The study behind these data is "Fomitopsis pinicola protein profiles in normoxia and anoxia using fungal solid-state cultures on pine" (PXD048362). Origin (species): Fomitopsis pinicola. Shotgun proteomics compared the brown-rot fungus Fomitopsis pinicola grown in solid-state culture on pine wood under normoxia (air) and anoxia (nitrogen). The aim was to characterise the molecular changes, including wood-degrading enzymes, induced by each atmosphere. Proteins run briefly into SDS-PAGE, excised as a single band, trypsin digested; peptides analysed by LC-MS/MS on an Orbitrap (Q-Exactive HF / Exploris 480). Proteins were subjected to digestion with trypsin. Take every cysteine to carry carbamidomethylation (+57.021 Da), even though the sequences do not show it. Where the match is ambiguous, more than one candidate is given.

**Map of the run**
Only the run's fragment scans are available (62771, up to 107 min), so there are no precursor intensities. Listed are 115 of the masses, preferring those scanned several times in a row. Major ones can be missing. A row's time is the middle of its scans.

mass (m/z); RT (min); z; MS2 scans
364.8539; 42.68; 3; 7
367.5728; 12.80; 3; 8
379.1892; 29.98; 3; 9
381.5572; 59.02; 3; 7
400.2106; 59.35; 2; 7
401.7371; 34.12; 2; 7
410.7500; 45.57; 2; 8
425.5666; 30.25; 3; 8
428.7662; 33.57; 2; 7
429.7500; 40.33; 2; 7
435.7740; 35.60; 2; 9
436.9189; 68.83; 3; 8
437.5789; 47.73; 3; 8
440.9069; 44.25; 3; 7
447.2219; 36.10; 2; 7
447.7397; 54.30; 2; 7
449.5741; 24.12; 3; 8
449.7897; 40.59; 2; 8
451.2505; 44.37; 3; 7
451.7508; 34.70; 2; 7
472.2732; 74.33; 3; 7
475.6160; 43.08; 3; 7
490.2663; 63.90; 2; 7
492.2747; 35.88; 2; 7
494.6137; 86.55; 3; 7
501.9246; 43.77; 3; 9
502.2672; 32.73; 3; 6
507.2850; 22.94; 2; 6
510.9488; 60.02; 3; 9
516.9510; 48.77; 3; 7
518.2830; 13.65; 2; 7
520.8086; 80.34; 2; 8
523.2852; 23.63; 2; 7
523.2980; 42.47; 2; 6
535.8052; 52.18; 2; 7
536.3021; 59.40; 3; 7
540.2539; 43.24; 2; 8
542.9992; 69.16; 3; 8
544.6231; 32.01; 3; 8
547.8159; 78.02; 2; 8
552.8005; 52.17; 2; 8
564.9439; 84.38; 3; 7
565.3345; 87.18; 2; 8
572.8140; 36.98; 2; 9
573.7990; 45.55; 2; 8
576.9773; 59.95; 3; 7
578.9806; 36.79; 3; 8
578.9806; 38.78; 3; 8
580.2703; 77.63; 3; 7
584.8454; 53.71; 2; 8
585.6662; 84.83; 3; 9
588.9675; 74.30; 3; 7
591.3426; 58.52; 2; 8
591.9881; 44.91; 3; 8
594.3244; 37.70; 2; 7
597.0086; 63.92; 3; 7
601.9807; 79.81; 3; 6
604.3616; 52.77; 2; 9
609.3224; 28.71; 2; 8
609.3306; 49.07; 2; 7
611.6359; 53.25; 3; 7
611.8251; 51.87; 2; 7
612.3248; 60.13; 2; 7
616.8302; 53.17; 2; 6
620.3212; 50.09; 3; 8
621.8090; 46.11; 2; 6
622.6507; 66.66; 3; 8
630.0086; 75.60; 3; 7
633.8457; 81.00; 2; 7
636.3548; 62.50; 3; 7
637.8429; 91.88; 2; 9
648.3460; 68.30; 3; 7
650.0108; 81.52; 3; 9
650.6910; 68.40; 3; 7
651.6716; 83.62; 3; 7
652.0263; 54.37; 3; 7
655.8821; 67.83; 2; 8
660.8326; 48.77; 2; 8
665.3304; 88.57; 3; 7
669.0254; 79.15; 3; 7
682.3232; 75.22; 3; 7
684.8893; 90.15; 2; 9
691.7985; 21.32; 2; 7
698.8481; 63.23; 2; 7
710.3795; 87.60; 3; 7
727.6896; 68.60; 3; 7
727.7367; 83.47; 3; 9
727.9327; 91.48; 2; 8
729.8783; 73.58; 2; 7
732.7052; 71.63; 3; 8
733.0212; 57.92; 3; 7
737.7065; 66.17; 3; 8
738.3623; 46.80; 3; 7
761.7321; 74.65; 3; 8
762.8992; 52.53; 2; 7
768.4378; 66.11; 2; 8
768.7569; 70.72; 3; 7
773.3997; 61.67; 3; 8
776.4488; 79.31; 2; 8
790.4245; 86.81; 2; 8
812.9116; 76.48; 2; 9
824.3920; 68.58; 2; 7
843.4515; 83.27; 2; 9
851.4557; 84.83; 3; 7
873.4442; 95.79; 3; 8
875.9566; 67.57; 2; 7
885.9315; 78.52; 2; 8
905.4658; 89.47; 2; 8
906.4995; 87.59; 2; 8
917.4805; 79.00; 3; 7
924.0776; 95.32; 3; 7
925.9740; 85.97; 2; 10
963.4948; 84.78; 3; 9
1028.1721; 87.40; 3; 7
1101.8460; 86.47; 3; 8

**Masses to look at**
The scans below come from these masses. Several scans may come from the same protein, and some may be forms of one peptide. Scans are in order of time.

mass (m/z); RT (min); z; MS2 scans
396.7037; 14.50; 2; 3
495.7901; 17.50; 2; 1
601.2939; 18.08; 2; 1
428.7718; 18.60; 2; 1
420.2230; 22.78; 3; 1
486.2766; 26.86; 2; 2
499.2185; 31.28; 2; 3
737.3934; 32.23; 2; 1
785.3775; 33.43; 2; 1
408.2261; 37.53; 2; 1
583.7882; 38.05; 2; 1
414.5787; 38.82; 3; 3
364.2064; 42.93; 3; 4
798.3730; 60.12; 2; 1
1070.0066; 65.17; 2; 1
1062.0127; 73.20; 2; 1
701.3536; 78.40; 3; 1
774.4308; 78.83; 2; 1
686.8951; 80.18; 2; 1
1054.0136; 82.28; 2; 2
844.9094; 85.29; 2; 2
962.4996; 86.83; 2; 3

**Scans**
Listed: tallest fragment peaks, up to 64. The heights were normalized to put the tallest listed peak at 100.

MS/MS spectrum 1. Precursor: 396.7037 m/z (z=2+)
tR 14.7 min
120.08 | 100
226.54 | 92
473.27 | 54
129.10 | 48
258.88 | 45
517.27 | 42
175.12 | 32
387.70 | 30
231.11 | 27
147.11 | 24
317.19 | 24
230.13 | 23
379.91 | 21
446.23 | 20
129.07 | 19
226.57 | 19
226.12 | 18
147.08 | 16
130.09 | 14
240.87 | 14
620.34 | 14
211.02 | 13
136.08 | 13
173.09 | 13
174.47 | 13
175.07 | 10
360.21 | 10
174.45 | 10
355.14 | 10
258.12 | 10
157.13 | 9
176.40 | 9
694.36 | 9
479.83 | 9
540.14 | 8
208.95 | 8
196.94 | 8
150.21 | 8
Proposed sequence: QFAEAAR
Chance of being right: 75%
Lower-ranked matches: -
Source protein: Peptidase M48 domain-containing protein (FOMPIDRAFT_1044892, S8FWR7, Fomitopsis schrenkii), if the peptide is right
Identified fragments: 120.08 [imm. F] | 517.27 [y5] | 175.12 [y1] | 387.70 [precursor-H2O^2+] | 317.19 [y3] | 446.23 [y4] | 258.12 [b2-H2O]

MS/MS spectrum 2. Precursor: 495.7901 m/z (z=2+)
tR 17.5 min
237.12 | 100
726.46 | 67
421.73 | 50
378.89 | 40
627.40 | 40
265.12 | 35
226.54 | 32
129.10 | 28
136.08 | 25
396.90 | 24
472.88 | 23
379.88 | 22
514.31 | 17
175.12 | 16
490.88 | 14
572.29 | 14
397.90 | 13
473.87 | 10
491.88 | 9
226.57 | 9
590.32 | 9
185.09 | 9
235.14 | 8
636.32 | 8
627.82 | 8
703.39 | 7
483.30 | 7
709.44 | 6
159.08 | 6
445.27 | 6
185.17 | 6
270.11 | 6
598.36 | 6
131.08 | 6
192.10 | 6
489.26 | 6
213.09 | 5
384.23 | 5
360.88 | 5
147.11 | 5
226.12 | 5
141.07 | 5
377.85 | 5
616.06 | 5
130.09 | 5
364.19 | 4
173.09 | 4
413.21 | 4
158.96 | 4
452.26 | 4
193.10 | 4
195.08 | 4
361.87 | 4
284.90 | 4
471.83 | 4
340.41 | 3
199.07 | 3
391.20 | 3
Proposed sequence: TYVLNRPK
Chance of being right: 99%
Lower-ranked matches: -
Source protein: 3-hydroxyisobutyryl-CoA hydrolase (FOMPIDRAFT_126076, S8FBQ0, Fomitopsis schrenkii)
Identified fragments: 237.12 [a2] | 726.46 [y6] | 627.40 [y5] | 265.12 [b2] | 129.10 [y1-H2O] | 136.08 [imm. Y] | 514.31 [y4] | 483.30 [int(VLNR)] | 709.44 [y6-NH3] | 445.27 [y7^2+] | 384.23 [int(LNR)] | 147.11 [y1] | 130.09 [y1-NH3] | 364.19 [b3]

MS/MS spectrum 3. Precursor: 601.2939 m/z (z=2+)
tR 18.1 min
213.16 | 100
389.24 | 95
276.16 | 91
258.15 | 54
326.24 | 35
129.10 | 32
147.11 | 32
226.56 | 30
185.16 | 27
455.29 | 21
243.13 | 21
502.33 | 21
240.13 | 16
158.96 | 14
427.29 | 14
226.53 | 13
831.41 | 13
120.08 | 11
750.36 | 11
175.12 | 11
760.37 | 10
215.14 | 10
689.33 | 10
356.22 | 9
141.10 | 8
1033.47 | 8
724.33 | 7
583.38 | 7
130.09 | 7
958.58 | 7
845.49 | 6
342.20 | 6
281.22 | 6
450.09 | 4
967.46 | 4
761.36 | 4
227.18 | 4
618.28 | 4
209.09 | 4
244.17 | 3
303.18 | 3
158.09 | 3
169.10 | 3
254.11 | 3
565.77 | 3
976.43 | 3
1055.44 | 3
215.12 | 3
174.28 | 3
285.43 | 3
Proposed sequence: ELQAAAENAER
Chance of being right: 80%
Lower-ranked matches: -
Source protein: RRM domain-containing protein (FOMPIDRAFT_1117805, S8FX80, Fomitopsis schrenkii), if the peptide is right
Identified fragments: 243.13 [b2] | 831.41 [y8] | 175.12 [y1] | 760.37 [y7] | 215.14 [a2] | 689.33 [y6] | 618.28 [y5] | 158.09 [y1-NH3]

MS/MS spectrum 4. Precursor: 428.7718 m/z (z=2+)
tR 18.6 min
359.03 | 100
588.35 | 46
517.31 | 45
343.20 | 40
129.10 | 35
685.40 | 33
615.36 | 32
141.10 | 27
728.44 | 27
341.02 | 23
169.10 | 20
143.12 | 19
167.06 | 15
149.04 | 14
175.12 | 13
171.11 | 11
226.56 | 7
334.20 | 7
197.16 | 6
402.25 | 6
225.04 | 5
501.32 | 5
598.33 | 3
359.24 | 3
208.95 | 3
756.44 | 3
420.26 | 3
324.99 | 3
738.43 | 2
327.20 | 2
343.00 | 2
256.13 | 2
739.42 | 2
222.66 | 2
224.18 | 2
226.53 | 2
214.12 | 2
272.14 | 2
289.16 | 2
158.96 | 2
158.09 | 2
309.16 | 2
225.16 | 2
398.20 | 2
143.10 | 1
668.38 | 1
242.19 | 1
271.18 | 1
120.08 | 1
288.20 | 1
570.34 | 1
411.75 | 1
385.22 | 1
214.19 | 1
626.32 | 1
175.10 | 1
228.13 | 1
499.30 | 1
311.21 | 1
Proposed sequence: KLNVLNR
Chance of being right: 99%
Lower-ranked matches: -
Source protein: 3-hydroxyisobutyryl-CoA hydrolase (FOMPIDRAFT_126076, S8FBQ0, Fomitopsis schrenkii)
Identified fragments: 615.36 [y5] | 728.44 [y6] | 175.12 [y1] | 402.25 [y3] | 501.32 [y4] | 598.33 [y5-NH3] | 420.26 [precursor-NH3^2+] | 224.18 [b2-H2O] | 272.14 [y2-NH3] | 289.16 [y2] | 158.09 [y1-NH3] | 225.16 [b2-NH3] | 242.19 [b2] | 385.22 [y3-NH3] | 214.19 [a2]
Looks chimeric with: VAPASAAIR, charge 2, m/z 428.26; its peaks: 171.11 [b2] | 288.20 [y2] | 359.24 [y3] | 517.31 [y5] | 588.35 [y6] | 685.40 [y7] | 756.44 [y8]

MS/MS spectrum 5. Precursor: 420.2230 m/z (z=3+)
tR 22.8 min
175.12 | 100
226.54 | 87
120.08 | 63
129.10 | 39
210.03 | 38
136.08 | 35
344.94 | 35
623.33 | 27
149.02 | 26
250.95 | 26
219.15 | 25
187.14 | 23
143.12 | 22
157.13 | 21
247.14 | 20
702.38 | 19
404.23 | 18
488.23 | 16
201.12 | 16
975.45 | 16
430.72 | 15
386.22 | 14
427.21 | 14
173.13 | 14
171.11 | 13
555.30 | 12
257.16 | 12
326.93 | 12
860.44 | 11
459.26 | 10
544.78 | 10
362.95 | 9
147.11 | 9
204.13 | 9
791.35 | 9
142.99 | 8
Proposed sequence: VALDSAFKHDR
Chance of being right: 99%
Lower-ranked matches: -
Source protein: 3-hydroxyisobutyryl-CoA hydrolase (FOMPIDRAFT_126076, S8FBQ0, Fomitopsis schrenkii)
Identified fragments: 175.12 [y1] | 120.08 [imm. F] | 143.12 [a2] | 702.38 [y5] | 488.23 [y8^2+] | 975.45 [y8] | 430.72 [y7^2+] | 427.21 [y3] | 171.11 [b2] | 555.30 [y4] | 860.44 [y7] | 544.78 [y9^2+]

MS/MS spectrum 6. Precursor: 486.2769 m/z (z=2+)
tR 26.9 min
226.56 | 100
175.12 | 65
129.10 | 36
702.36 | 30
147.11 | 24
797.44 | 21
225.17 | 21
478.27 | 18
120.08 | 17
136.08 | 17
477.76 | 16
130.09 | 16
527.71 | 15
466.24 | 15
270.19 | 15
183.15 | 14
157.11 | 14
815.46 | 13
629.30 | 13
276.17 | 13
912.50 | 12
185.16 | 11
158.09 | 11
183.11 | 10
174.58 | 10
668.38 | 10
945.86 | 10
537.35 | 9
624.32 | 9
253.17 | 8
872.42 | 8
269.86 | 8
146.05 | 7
Proposed sequence: RIPGLMER
Chance of being right: 99%
Lower-ranked matches: -
Source protein: 3-hydroxyisobutyryl-CoA hydrolase (FOMPIDRAFT_126076, S8FBQ0, Fomitopsis schrenkii)
Identified fragments: 175.12 [y1] | 702.36 [y6] | 797.44 [b7] | 478.27 [precursor-NH3^2+ 13C] | 477.76 [precursor-NH3^2+] | 270.19 [b2] | 157.11 [y1-H2O] | 815.46 [y7] | 158.09 [y1-NH3] | 537.35 [b5] | 253.17 [b2-NH3]

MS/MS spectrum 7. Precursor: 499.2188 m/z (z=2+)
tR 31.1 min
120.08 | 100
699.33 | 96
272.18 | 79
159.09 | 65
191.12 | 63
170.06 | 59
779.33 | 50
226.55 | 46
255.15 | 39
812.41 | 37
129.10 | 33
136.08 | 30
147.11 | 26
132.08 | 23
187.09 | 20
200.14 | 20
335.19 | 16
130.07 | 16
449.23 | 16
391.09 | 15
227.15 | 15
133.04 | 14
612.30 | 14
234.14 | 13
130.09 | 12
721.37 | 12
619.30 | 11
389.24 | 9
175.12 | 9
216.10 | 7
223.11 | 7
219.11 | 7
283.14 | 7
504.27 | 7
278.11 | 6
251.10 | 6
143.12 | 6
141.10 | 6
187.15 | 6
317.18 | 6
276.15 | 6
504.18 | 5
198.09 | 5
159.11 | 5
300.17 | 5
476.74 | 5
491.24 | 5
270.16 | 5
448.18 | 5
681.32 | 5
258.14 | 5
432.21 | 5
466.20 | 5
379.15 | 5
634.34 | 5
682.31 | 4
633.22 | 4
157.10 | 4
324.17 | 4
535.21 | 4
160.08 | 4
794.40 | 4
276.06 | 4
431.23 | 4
Proposed sequence: AFCDDLEK
Chance of being right: 99%
Lower-ranked matches: -
Source protein: Isocitrate dehydrogenase [NADP] (DAEQUDRAFT_539226, A0A165M2W0, Daedalea quercina)
Identified fragments: 120.08 [imm. F] | 191.12 [a2] | 779.33 [y6] | 129.10 [y1-H2O] | 147.11 [y1] | 391.09 [int(CDD)] | 133.04 [imm. C(cam)] | 130.09 [y1-NH3] | 619.30 [y5] | 389.24 [y3] | 219.11 [b2] | 504.27 [y4] | 276.15 [y2] | 504.18 [int(CDDL)] | 258.14 [y2-H2O]
Looks chimeric with: WISYNTSK, charge 2, m/z 499.75; its peaks: 234.14 [y2] | 300.17 [b2] | 335.19 [y3] | 449.23 [y4] | 612.30 [y5] | 699.33 [y6] | 812.41 [y7]

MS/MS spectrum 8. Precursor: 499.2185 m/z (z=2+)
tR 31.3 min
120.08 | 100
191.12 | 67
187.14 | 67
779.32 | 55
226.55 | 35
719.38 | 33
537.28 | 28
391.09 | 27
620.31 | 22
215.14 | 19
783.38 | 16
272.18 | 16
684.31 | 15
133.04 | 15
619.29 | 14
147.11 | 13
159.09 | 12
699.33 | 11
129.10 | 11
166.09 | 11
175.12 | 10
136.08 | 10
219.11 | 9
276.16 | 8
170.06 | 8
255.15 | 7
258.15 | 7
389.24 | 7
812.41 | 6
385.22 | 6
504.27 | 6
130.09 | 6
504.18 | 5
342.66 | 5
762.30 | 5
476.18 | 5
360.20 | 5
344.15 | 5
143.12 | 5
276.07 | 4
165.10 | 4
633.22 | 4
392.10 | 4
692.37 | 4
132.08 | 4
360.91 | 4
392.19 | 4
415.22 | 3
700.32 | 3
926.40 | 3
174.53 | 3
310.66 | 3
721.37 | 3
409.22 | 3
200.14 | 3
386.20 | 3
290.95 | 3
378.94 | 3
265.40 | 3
The same precursor as scan 7 and at about the same time. Recurring here: scan 7's b2, y1, y2, y3, y4, y5 and y6.
Proposed sequence: AFCDDLEK
Chance of being right: 99%
Lower-ranked matches: -
Source protein: Isocitrate dehydrogenase [NADP] (DAEQUDRAFT_539226, A0A165M2W0, Daedalea quercina)
Identified fragments: 120.08 [imm. F] | 191.12 [a2] | 779.32 [y6] | 391.09 [int(CDD)] | 133.04 [imm. C(cam)] | 619.29 [y5] | 147.11 [y1] | 129.10 [y1-H2O] | 219.11 [b2] | 276.16 [y2] | 258.15 [y2-H2O] | 389.24 [y3] | 504.27 [y4] | 130.09 [y1-NH3] | 762.30 [y6-NH3] | 344.15 [int(DDL)] | 926.40 [y7]

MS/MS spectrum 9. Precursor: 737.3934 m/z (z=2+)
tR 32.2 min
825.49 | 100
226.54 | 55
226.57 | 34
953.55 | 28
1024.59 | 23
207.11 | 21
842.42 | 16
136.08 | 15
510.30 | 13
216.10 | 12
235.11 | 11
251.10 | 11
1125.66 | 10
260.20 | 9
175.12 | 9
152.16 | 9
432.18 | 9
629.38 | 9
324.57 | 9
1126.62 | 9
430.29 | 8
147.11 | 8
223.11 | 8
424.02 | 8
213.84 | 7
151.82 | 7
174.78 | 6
Proposed sequence: AYNTAQPVAQGVVR
Chance of being right: 99%
Lower-ranked matches: -
Source protein: Transcription factor hoxa13 (FOMPIDRAFT_98017, S8E8K5, Fomitopsis schrenkii)
Identified fragments: 825.49 [y8] | 953.55 [y9] | 1024.59 [y10] | 207.11 [a2] | 136.08 [imm. Y] | 216.10 [int(NT)] | 235.11 [b2] | 175.12 [y1] | 629.38 [y6]

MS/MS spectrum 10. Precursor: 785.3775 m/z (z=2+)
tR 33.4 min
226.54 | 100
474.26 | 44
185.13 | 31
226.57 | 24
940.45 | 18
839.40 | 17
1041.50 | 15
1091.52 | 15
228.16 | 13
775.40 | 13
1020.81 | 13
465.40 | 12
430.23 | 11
Proposed sequence: IATENTTFAM[+15.9949]PETK
Chance of being right: 90%
Lower-ranked matches: -
Source protein: 3-hydroxyisobutyryl-CoA hydrolase (FOMPIDRAFT_126076, S8FBQ0, Fomitopsis schrenkii)
Identified fragments: 474.26 [y4] | 185.13 [b2] | 940.45 [y8] | 839.40 [y7] | 1041.50 [y9]

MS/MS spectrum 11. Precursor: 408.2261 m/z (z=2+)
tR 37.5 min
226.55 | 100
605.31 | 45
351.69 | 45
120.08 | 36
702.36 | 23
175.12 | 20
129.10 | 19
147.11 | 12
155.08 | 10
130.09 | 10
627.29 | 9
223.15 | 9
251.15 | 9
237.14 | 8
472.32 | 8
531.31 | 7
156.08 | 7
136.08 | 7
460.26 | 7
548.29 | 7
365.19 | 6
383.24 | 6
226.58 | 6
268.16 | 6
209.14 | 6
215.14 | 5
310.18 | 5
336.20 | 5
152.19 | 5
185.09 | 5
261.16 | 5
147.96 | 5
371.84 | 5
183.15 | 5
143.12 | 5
Proposed sequence: IPGLMER
Chance of being right: 85%
Lower-ranked matches: -
Source protein: 3-hydroxyisobutyryl-CoA hydrolase (FOMPIDRAFT_126076, S8FBQ0, Fomitopsis schrenkii)
Identified fragments: 605.31 [y5] | 351.69 [y6^2+] | 702.36 [y6] | 175.12 [y1] | 548.29 [y4] | 183.15 [a2]

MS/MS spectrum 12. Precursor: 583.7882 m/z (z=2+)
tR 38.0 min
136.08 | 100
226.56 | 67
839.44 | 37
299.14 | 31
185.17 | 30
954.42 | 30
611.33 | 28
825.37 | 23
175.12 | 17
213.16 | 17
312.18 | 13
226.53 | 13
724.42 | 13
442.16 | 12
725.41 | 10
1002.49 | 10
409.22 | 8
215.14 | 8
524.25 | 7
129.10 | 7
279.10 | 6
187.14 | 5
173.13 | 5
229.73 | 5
Proposed sequence: VLETAEDFSR
Chance of being right: 95%
Lower-ranked matches: -
Source protein: OPT superfamily oligopeptide transporter (DAEQUDRAFT_761602, A0A165TZ62, Daedalea quercina)
Identified fragments: 185.17 [a2] | 954.42 [y8] | 825.37 [y7] | 175.12 [y1] | 213.16 [b2] | 409.22 [y3] | 524.25 [y4]

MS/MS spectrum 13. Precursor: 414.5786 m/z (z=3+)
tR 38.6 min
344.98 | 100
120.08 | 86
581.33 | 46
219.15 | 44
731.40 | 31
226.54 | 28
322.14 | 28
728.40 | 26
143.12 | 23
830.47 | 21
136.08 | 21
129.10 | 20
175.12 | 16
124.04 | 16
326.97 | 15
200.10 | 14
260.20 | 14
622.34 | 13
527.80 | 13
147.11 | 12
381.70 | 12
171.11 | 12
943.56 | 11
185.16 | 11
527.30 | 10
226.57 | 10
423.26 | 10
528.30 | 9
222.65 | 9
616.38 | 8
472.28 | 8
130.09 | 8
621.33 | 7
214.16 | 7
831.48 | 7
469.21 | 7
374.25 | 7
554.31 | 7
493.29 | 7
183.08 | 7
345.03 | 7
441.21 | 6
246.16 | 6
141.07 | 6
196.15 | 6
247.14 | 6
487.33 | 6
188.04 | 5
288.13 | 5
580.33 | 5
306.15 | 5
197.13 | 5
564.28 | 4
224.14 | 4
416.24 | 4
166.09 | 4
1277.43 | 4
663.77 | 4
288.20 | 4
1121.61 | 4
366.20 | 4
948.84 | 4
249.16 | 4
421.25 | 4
Proposed sequence: not identified

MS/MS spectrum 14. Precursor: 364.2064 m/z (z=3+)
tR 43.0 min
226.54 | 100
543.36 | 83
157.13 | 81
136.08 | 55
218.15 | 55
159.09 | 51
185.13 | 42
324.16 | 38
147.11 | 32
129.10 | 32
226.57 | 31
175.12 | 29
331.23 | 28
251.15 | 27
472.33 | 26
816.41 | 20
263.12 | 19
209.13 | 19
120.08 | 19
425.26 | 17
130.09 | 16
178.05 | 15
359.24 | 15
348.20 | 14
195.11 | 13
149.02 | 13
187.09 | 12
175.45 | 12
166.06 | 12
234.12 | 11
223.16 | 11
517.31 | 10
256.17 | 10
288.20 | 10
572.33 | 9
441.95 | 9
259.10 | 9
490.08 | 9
Proposed sequence: LHPPEWLAK
Chance of being right: 99%
Lower-ranked matches: -
Source protein: 3-hydroxyisobutyryl-CoA hydrolase (FOMPIDRAFT_126076, S8FBQ0, Fomitopsis schrenkii)
Identified fragments: 218.15 [y2] | 159.09 [imm. W] | 324.16 [int(PPE)] | 147.11 [y1] | 129.10 [y1-H2O] | 331.23 [y3] | 251.15 [b2] | 130.09 [y1-NH3] | 348.20 [b3] | 223.16 [a2] | 517.31 [y4]

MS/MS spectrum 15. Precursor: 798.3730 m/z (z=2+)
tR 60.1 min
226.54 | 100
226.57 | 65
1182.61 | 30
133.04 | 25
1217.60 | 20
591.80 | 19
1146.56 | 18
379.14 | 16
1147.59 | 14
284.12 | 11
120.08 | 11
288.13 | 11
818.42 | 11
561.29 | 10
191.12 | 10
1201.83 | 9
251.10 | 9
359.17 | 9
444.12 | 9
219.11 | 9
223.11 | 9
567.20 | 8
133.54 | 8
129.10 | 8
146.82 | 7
Proposed sequence: AFCAGGDVASVVEDAK
Chance of being right: 90%
Lower-ranked matches: -
Source protein: 3-hydroxyisobutyryl-CoA hydrolase (FOMPIDRAFT_126076, S8FBQ0, Fomitopsis schrenkii)
Identified fragments: 133.04 [imm. C(cam)] | 1217.60 [y13] | 1146.56 [y12] | 379.14 [b3] | 120.08 [imm. F] | 818.42 [y8] | 561.29 [y5] | 191.12 [a2] | 219.11 [b2] | 129.10 [y1-H2O]

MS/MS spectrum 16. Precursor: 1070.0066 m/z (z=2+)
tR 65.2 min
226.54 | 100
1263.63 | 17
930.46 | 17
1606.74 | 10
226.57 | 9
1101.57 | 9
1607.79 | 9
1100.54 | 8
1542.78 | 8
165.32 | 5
Proposed sequence: ATVM[+15.9949]NPM[+15.9949]VYGLPTEEEIGR
Chance of being right: 60%
Lower-ranked matches: -
Source protein: 3-hydroxyisobutyryl-CoA hydrolase (FOMPIDRAFT_126076, S8FBQ0, Fomitopsis schrenkii), if the peptide is right
Identified fragments: 1263.63 [y11] | 930.46 [y8] | 1100.54 [y10] | 1542.78 [y14-CH4SO]

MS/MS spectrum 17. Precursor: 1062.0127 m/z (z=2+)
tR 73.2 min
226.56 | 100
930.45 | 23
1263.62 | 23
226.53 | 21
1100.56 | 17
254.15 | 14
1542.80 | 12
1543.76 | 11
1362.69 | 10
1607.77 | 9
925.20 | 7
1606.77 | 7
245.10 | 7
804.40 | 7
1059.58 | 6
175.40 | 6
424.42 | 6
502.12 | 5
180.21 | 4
Proposed sequence: ATVMNPM[+15.9949]VYGLPTEEEIGR
Chance of being right: 80%
Lower-ranked matches: ATVM[+15.9949]NPMVYGLPTEEEIGR, 10%
The doubt is over which residue is modified.
Source protein: 3-hydroxyisobutyryl-CoA hydrolase (FOMPIDRAFT_126076, S8FBQ0, Fomitopsis schrenkii)
Identified fragments for the first candidate: 930.45 [y8] | 1263.62 [y11] | 1100.56 [y10] | 254.15 [b3-H2O] | 1362.69 [y12] | 1607.77 [y14 13C] | 1606.77 [y14]

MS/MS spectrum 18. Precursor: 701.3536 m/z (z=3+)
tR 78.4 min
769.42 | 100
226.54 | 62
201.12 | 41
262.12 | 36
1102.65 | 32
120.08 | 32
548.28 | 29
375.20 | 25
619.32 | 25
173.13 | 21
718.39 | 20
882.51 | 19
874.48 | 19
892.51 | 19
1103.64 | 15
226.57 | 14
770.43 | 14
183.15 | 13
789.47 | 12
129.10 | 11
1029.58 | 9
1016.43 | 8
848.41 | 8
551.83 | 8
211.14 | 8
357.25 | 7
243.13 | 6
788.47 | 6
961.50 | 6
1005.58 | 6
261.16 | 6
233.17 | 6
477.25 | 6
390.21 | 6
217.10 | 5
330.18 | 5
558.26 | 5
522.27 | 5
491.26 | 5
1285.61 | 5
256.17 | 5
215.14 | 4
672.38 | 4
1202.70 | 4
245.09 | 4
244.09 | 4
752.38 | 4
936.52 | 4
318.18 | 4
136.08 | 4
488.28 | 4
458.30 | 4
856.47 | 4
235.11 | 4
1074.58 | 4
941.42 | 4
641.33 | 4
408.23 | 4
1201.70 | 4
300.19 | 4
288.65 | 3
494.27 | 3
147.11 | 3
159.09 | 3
Proposed sequence: IEEWSQQDLVGVVAGTGTGR
Chance of being right: 99%
Lower-ranked matches: -
Source protein: 3-hydroxyisobutyryl-CoA hydrolase (FOMPIDRAFT_126076, S8FBQ0, Fomitopsis schrenkii)
Identified fragments: 548.28 [y6] | 619.32 [y7] | 718.39 [y8] | 874.48 [y10] | 1016.43 [b8] | 243.13 [b2] | 390.21 [y4] | 558.26 [b4] | 491.26 [y5] | 1285.61 [b11] | 215.14 [a2] | 856.47 [y10-H2O] | 159.09 [imm. W]
Looks chimeric with: TVVPISALYTPLK, charge 2, m/z 701.42; its peaks: 147.11 [y1] | 201.12 [b2] | 300.19 [b3] | 357.25 [y3] | 458.30 [y4] | 892.51 [y8] | 1102.65 [y10]

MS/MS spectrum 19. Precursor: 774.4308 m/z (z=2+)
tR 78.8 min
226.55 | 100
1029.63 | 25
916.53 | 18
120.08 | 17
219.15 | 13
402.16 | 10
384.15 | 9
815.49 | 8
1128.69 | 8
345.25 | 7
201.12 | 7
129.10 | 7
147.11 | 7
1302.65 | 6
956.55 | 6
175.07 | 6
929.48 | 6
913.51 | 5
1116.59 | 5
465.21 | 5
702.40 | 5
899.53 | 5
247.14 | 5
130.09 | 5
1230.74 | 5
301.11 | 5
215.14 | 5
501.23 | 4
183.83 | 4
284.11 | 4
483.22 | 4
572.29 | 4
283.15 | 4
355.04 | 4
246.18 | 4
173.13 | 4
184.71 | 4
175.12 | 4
Proposed sequence: SSGSTVLTLDELVVK
Chance of being right: 99%
Lower-ranked matches: -
Source protein: 3-hydroxyisobutyryl-CoA hydrolase (FOMPIDRAFT_126076, S8FBQ0, Fomitopsis schrenkii)
Identified fragments: 1029.63 [y9] | 916.53 [y8] | 402.16 [b5-H2O] | 815.49 [y7] | 1128.69 [y10] | 345.25 [y3] | 129.10 [y1-H2O] | 147.11 [y1] | 175.07 [b2] | 702.40 [y6] | 130.09 [y1-NH3] | 301.11 [b4-H2O] | 501.23 [b6-H2O] | 246.18 [y2]

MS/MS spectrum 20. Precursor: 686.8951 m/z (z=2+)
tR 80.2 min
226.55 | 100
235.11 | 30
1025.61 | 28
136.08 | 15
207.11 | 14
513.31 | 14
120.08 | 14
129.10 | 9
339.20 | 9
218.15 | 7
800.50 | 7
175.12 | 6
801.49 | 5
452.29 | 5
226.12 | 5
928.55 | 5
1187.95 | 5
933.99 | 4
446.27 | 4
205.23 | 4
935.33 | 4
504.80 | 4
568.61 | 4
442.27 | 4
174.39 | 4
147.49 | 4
Proposed sequence: YAIPQLLQIDAK
Chance of being right: 99%
Lower-ranked matches: -
Source protein: Transcription factor hoxa13 (FOMPIDRAFT_98017, S8E8K5, Fomitopsis schrenkii)
Identified fragments: 235.11 [b2] | 1025.61 [y9] | 136.08 [imm. Y] | 207.11 [a2] | 513.31 [y9^2+] | 129.10 [y1-H2O] | 339.20 [int(IPQ)] | 218.15 [y2] | 800.50 [y7] | 452.29 [int(IPQL)] | 928.55 [y8] | 446.27 [y4] | 504.80 [y9-NH3^2+]

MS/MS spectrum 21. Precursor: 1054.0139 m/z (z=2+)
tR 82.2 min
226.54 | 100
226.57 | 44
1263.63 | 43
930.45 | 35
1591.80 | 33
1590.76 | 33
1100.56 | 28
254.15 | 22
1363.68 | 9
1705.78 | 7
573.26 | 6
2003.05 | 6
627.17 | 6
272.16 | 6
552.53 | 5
Proposed sequence: ATVMNPMVYGLPTEEEIGR
Chance of being right: 90%
Lower-ranked matches: -
Source protein: 3-hydroxyisobutyryl-CoA hydrolase (FOMPIDRAFT_126076, S8FBQ0, Fomitopsis schrenkii)
Identified fragments: 1263.63 [y11] | 930.45 [y8] | 1590.76 [y14] | 1100.56 [y10] | 254.15 [b3-H2O] | 272.16 [b3]

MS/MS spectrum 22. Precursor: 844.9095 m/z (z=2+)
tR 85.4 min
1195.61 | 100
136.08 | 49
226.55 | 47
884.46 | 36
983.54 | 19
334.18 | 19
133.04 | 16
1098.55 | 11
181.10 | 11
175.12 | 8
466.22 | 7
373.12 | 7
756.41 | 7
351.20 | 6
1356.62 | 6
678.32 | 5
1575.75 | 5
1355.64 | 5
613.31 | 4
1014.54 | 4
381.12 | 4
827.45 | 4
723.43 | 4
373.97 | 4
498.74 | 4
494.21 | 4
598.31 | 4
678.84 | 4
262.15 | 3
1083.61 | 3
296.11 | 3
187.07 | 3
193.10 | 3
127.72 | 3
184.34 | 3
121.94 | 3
Proposed sequence: IGYCPDVGASFFLSR
Chance of being right: 99%
Lower-ranked matches: -
Source protein: 3-hydroxyisobutyryl-CoA hydrolase (FOMPIDRAFT_126076, S8FBQ0, Fomitopsis schrenkii)
Identified fragments: 1195.61 [y11] | 136.08 [imm. Y] | 884.46 [y8] | 983.54 [y9] | 334.18 [b3] | 133.04 [imm. C(cam)] | 1098.55 [y10] | 175.12 [y1] | 466.22 [a4] | 373.12 [int(CPD)] | 756.41 [y6] | 678.32 [y12^2+] | 1575.75 [y14] | 1355.64 [y12] | 381.12 [int(GYC)] | 827.45 [y7] | 494.21 [b4] | 598.31 [y11^2+] | 262.15 [y2]

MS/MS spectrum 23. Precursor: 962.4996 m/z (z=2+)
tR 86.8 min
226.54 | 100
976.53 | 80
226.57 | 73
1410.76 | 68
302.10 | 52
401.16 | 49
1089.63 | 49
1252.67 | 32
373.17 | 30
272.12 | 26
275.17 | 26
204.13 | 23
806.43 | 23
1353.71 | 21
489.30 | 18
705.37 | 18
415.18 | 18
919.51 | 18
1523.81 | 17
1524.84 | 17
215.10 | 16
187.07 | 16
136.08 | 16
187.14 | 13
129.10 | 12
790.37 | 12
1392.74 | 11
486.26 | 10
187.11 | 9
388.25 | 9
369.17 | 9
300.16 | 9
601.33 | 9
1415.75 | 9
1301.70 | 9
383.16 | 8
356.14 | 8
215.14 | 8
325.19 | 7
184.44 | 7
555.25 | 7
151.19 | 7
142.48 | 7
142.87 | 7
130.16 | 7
Proposed sequence: VDGEIGTYLGLTSETLAGK
Chance of being right: 99%
Lower-ranked matches: -
Source protein: 3-hydroxyisobutyryl-CoA hydrolase (FOMPIDRAFT_126076, S8FBQ0, Fomitopsis schrenkii)
Identified fragments: 976.53 [y10] | 1410.76 [y14] | 302.10 [int(DGE)] | 401.16 [b4] | 1089.63 [y11] | 1252.67 [y12] | 373.17 [a4] | 272.12 [b3] | 275.17 [y3] | 204.13 [y2] | 806.43 [y8] | 1353.71 [y13] | 489.30 [y5] | 705.37 [y7] | 415.18 [int(DGEI)] | 919.51 [y9] | 1523.81 [y15] | 215.10 [b2] | 187.07 [int(GE)] | 136.08 [imm. Y] | 187.14 [int(LT-CO)] | 129.10 [y1-H2O] | 1392.74 [y14-H2O] | 187.11 [a2] | 388.25 [y4] | 383.16 [b4-H2O] | 215.14 [int(LT)]

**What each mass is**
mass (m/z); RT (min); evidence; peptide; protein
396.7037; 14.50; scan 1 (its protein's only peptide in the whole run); QFAEAAR (uncertain); Peptidase M48 domain-containing protein (S8FWR7), if the peptide is right (rests on one peptide)
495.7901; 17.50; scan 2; TYVLNRPK; 3-hydroxyisobutyryl-CoA hydrolase (S8FBQ0)
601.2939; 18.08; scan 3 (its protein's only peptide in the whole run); ELQAAAENAER (uncertain); RRM domain-containing protein (S8FX80), if the peptide is right (rests on one peptide)
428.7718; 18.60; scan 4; KLNVLNR; 3-hydroxyisobutyryl-CoA hydrolase (S8FBQ0)
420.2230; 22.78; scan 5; VALDSAFKHDR; 3-hydroxyisobutyryl-CoA hydrolase (S8FBQ0)
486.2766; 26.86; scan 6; RIPGLMER; 3-hydroxyisobutyryl-CoA hydrolase (S8FBQ0)
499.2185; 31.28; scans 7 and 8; AFCDDLEK; Isocitrate dehydrogenase [NADP] (A0A165M2W0)
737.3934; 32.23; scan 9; AYNTAQPVAQGVVR; Transcription factor hoxa13 (S8E8K5)
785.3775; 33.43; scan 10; IATENTTFAM[+15.9949]PETK; 3-hydroxyisobutyryl-CoA hydrolase (S8FBQ0)
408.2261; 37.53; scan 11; IPGLMER; 3-hydroxyisobutyryl-CoA hydrolase (S8FBQ0)
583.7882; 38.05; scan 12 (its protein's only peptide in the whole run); VLETAEDFSR; OPT superfamily oligopeptide transporter (A0A165TZ62) (rests on one peptide)
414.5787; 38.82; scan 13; unknown; -
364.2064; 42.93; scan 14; LHPPEWLAK; 3-hydroxyisobutyryl-CoA hydrolase (S8FBQ0)
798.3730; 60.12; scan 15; AFCAGGDVASVVEDAK; 3-hydroxyisobutyryl-CoA hydrolase (S8FBQ0)
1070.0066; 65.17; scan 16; ATVM[+15.9949]NPM[+15.9949]VYGLPTEEEIGR (uncertain); 3-hydroxyisobutyryl-CoA hydrolase (S8FBQ0), if the peptide is right
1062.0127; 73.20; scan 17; ATVMNPM[+15.9949]VYGLPTEEEIGR (site uncertain); 3-hydroxyisobutyryl-CoA hydrolase (S8FBQ0)
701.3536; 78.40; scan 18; IEEWSQQDLVGVVAGTGTGR; 3-hydroxyisobutyryl-CoA hydrolase (S8FBQ0)
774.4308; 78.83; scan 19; SSGSTVLTLDELVVK; 3-hydroxyisobutyryl-CoA hydrolase (S8FBQ0)
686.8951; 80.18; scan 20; YAIPQLLQIDAK; Transcription factor hoxa13 (S8E8K5)
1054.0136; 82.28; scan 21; ATVMNPMVYGLPTEEEIGR; 3-hydroxyisobutyryl-CoA hydrolase (S8FBQ0)
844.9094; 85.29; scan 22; IGYCPDVGASFFLSR; 3-hydroxyisobutyryl-CoA hydrolase (S8FBQ0)
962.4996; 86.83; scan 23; VDGEIGTYLGLTSETLAGK; 3-hydroxyisobutyryl-CoA hydrolase (S8FBQ0)

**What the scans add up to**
- Scans 2, 4, 5, 6, 10, 11, 14, 15, 17, 18, 19, 21, 22 and 23: 13 peptides of 3-hydroxyisobutyryl-CoA hydrolase (FOMPIDRAFT_126076, S8FBQ0, Fomitopsis schrenkii). These scans cover residues 22-36, 46-81, 133-180, 196-203, 240-250, 377-404 and 412-426 of its 466 residues. Scan 16 may belong here too.
- Scans 9 and 20: 2 peptides of Transcription factor hoxa13 (FOMPIDRAFT_98017, S8E8K5, Fomitopsis schrenkii). These scans cover residues 150-163 and 192-203 of its 911 residues.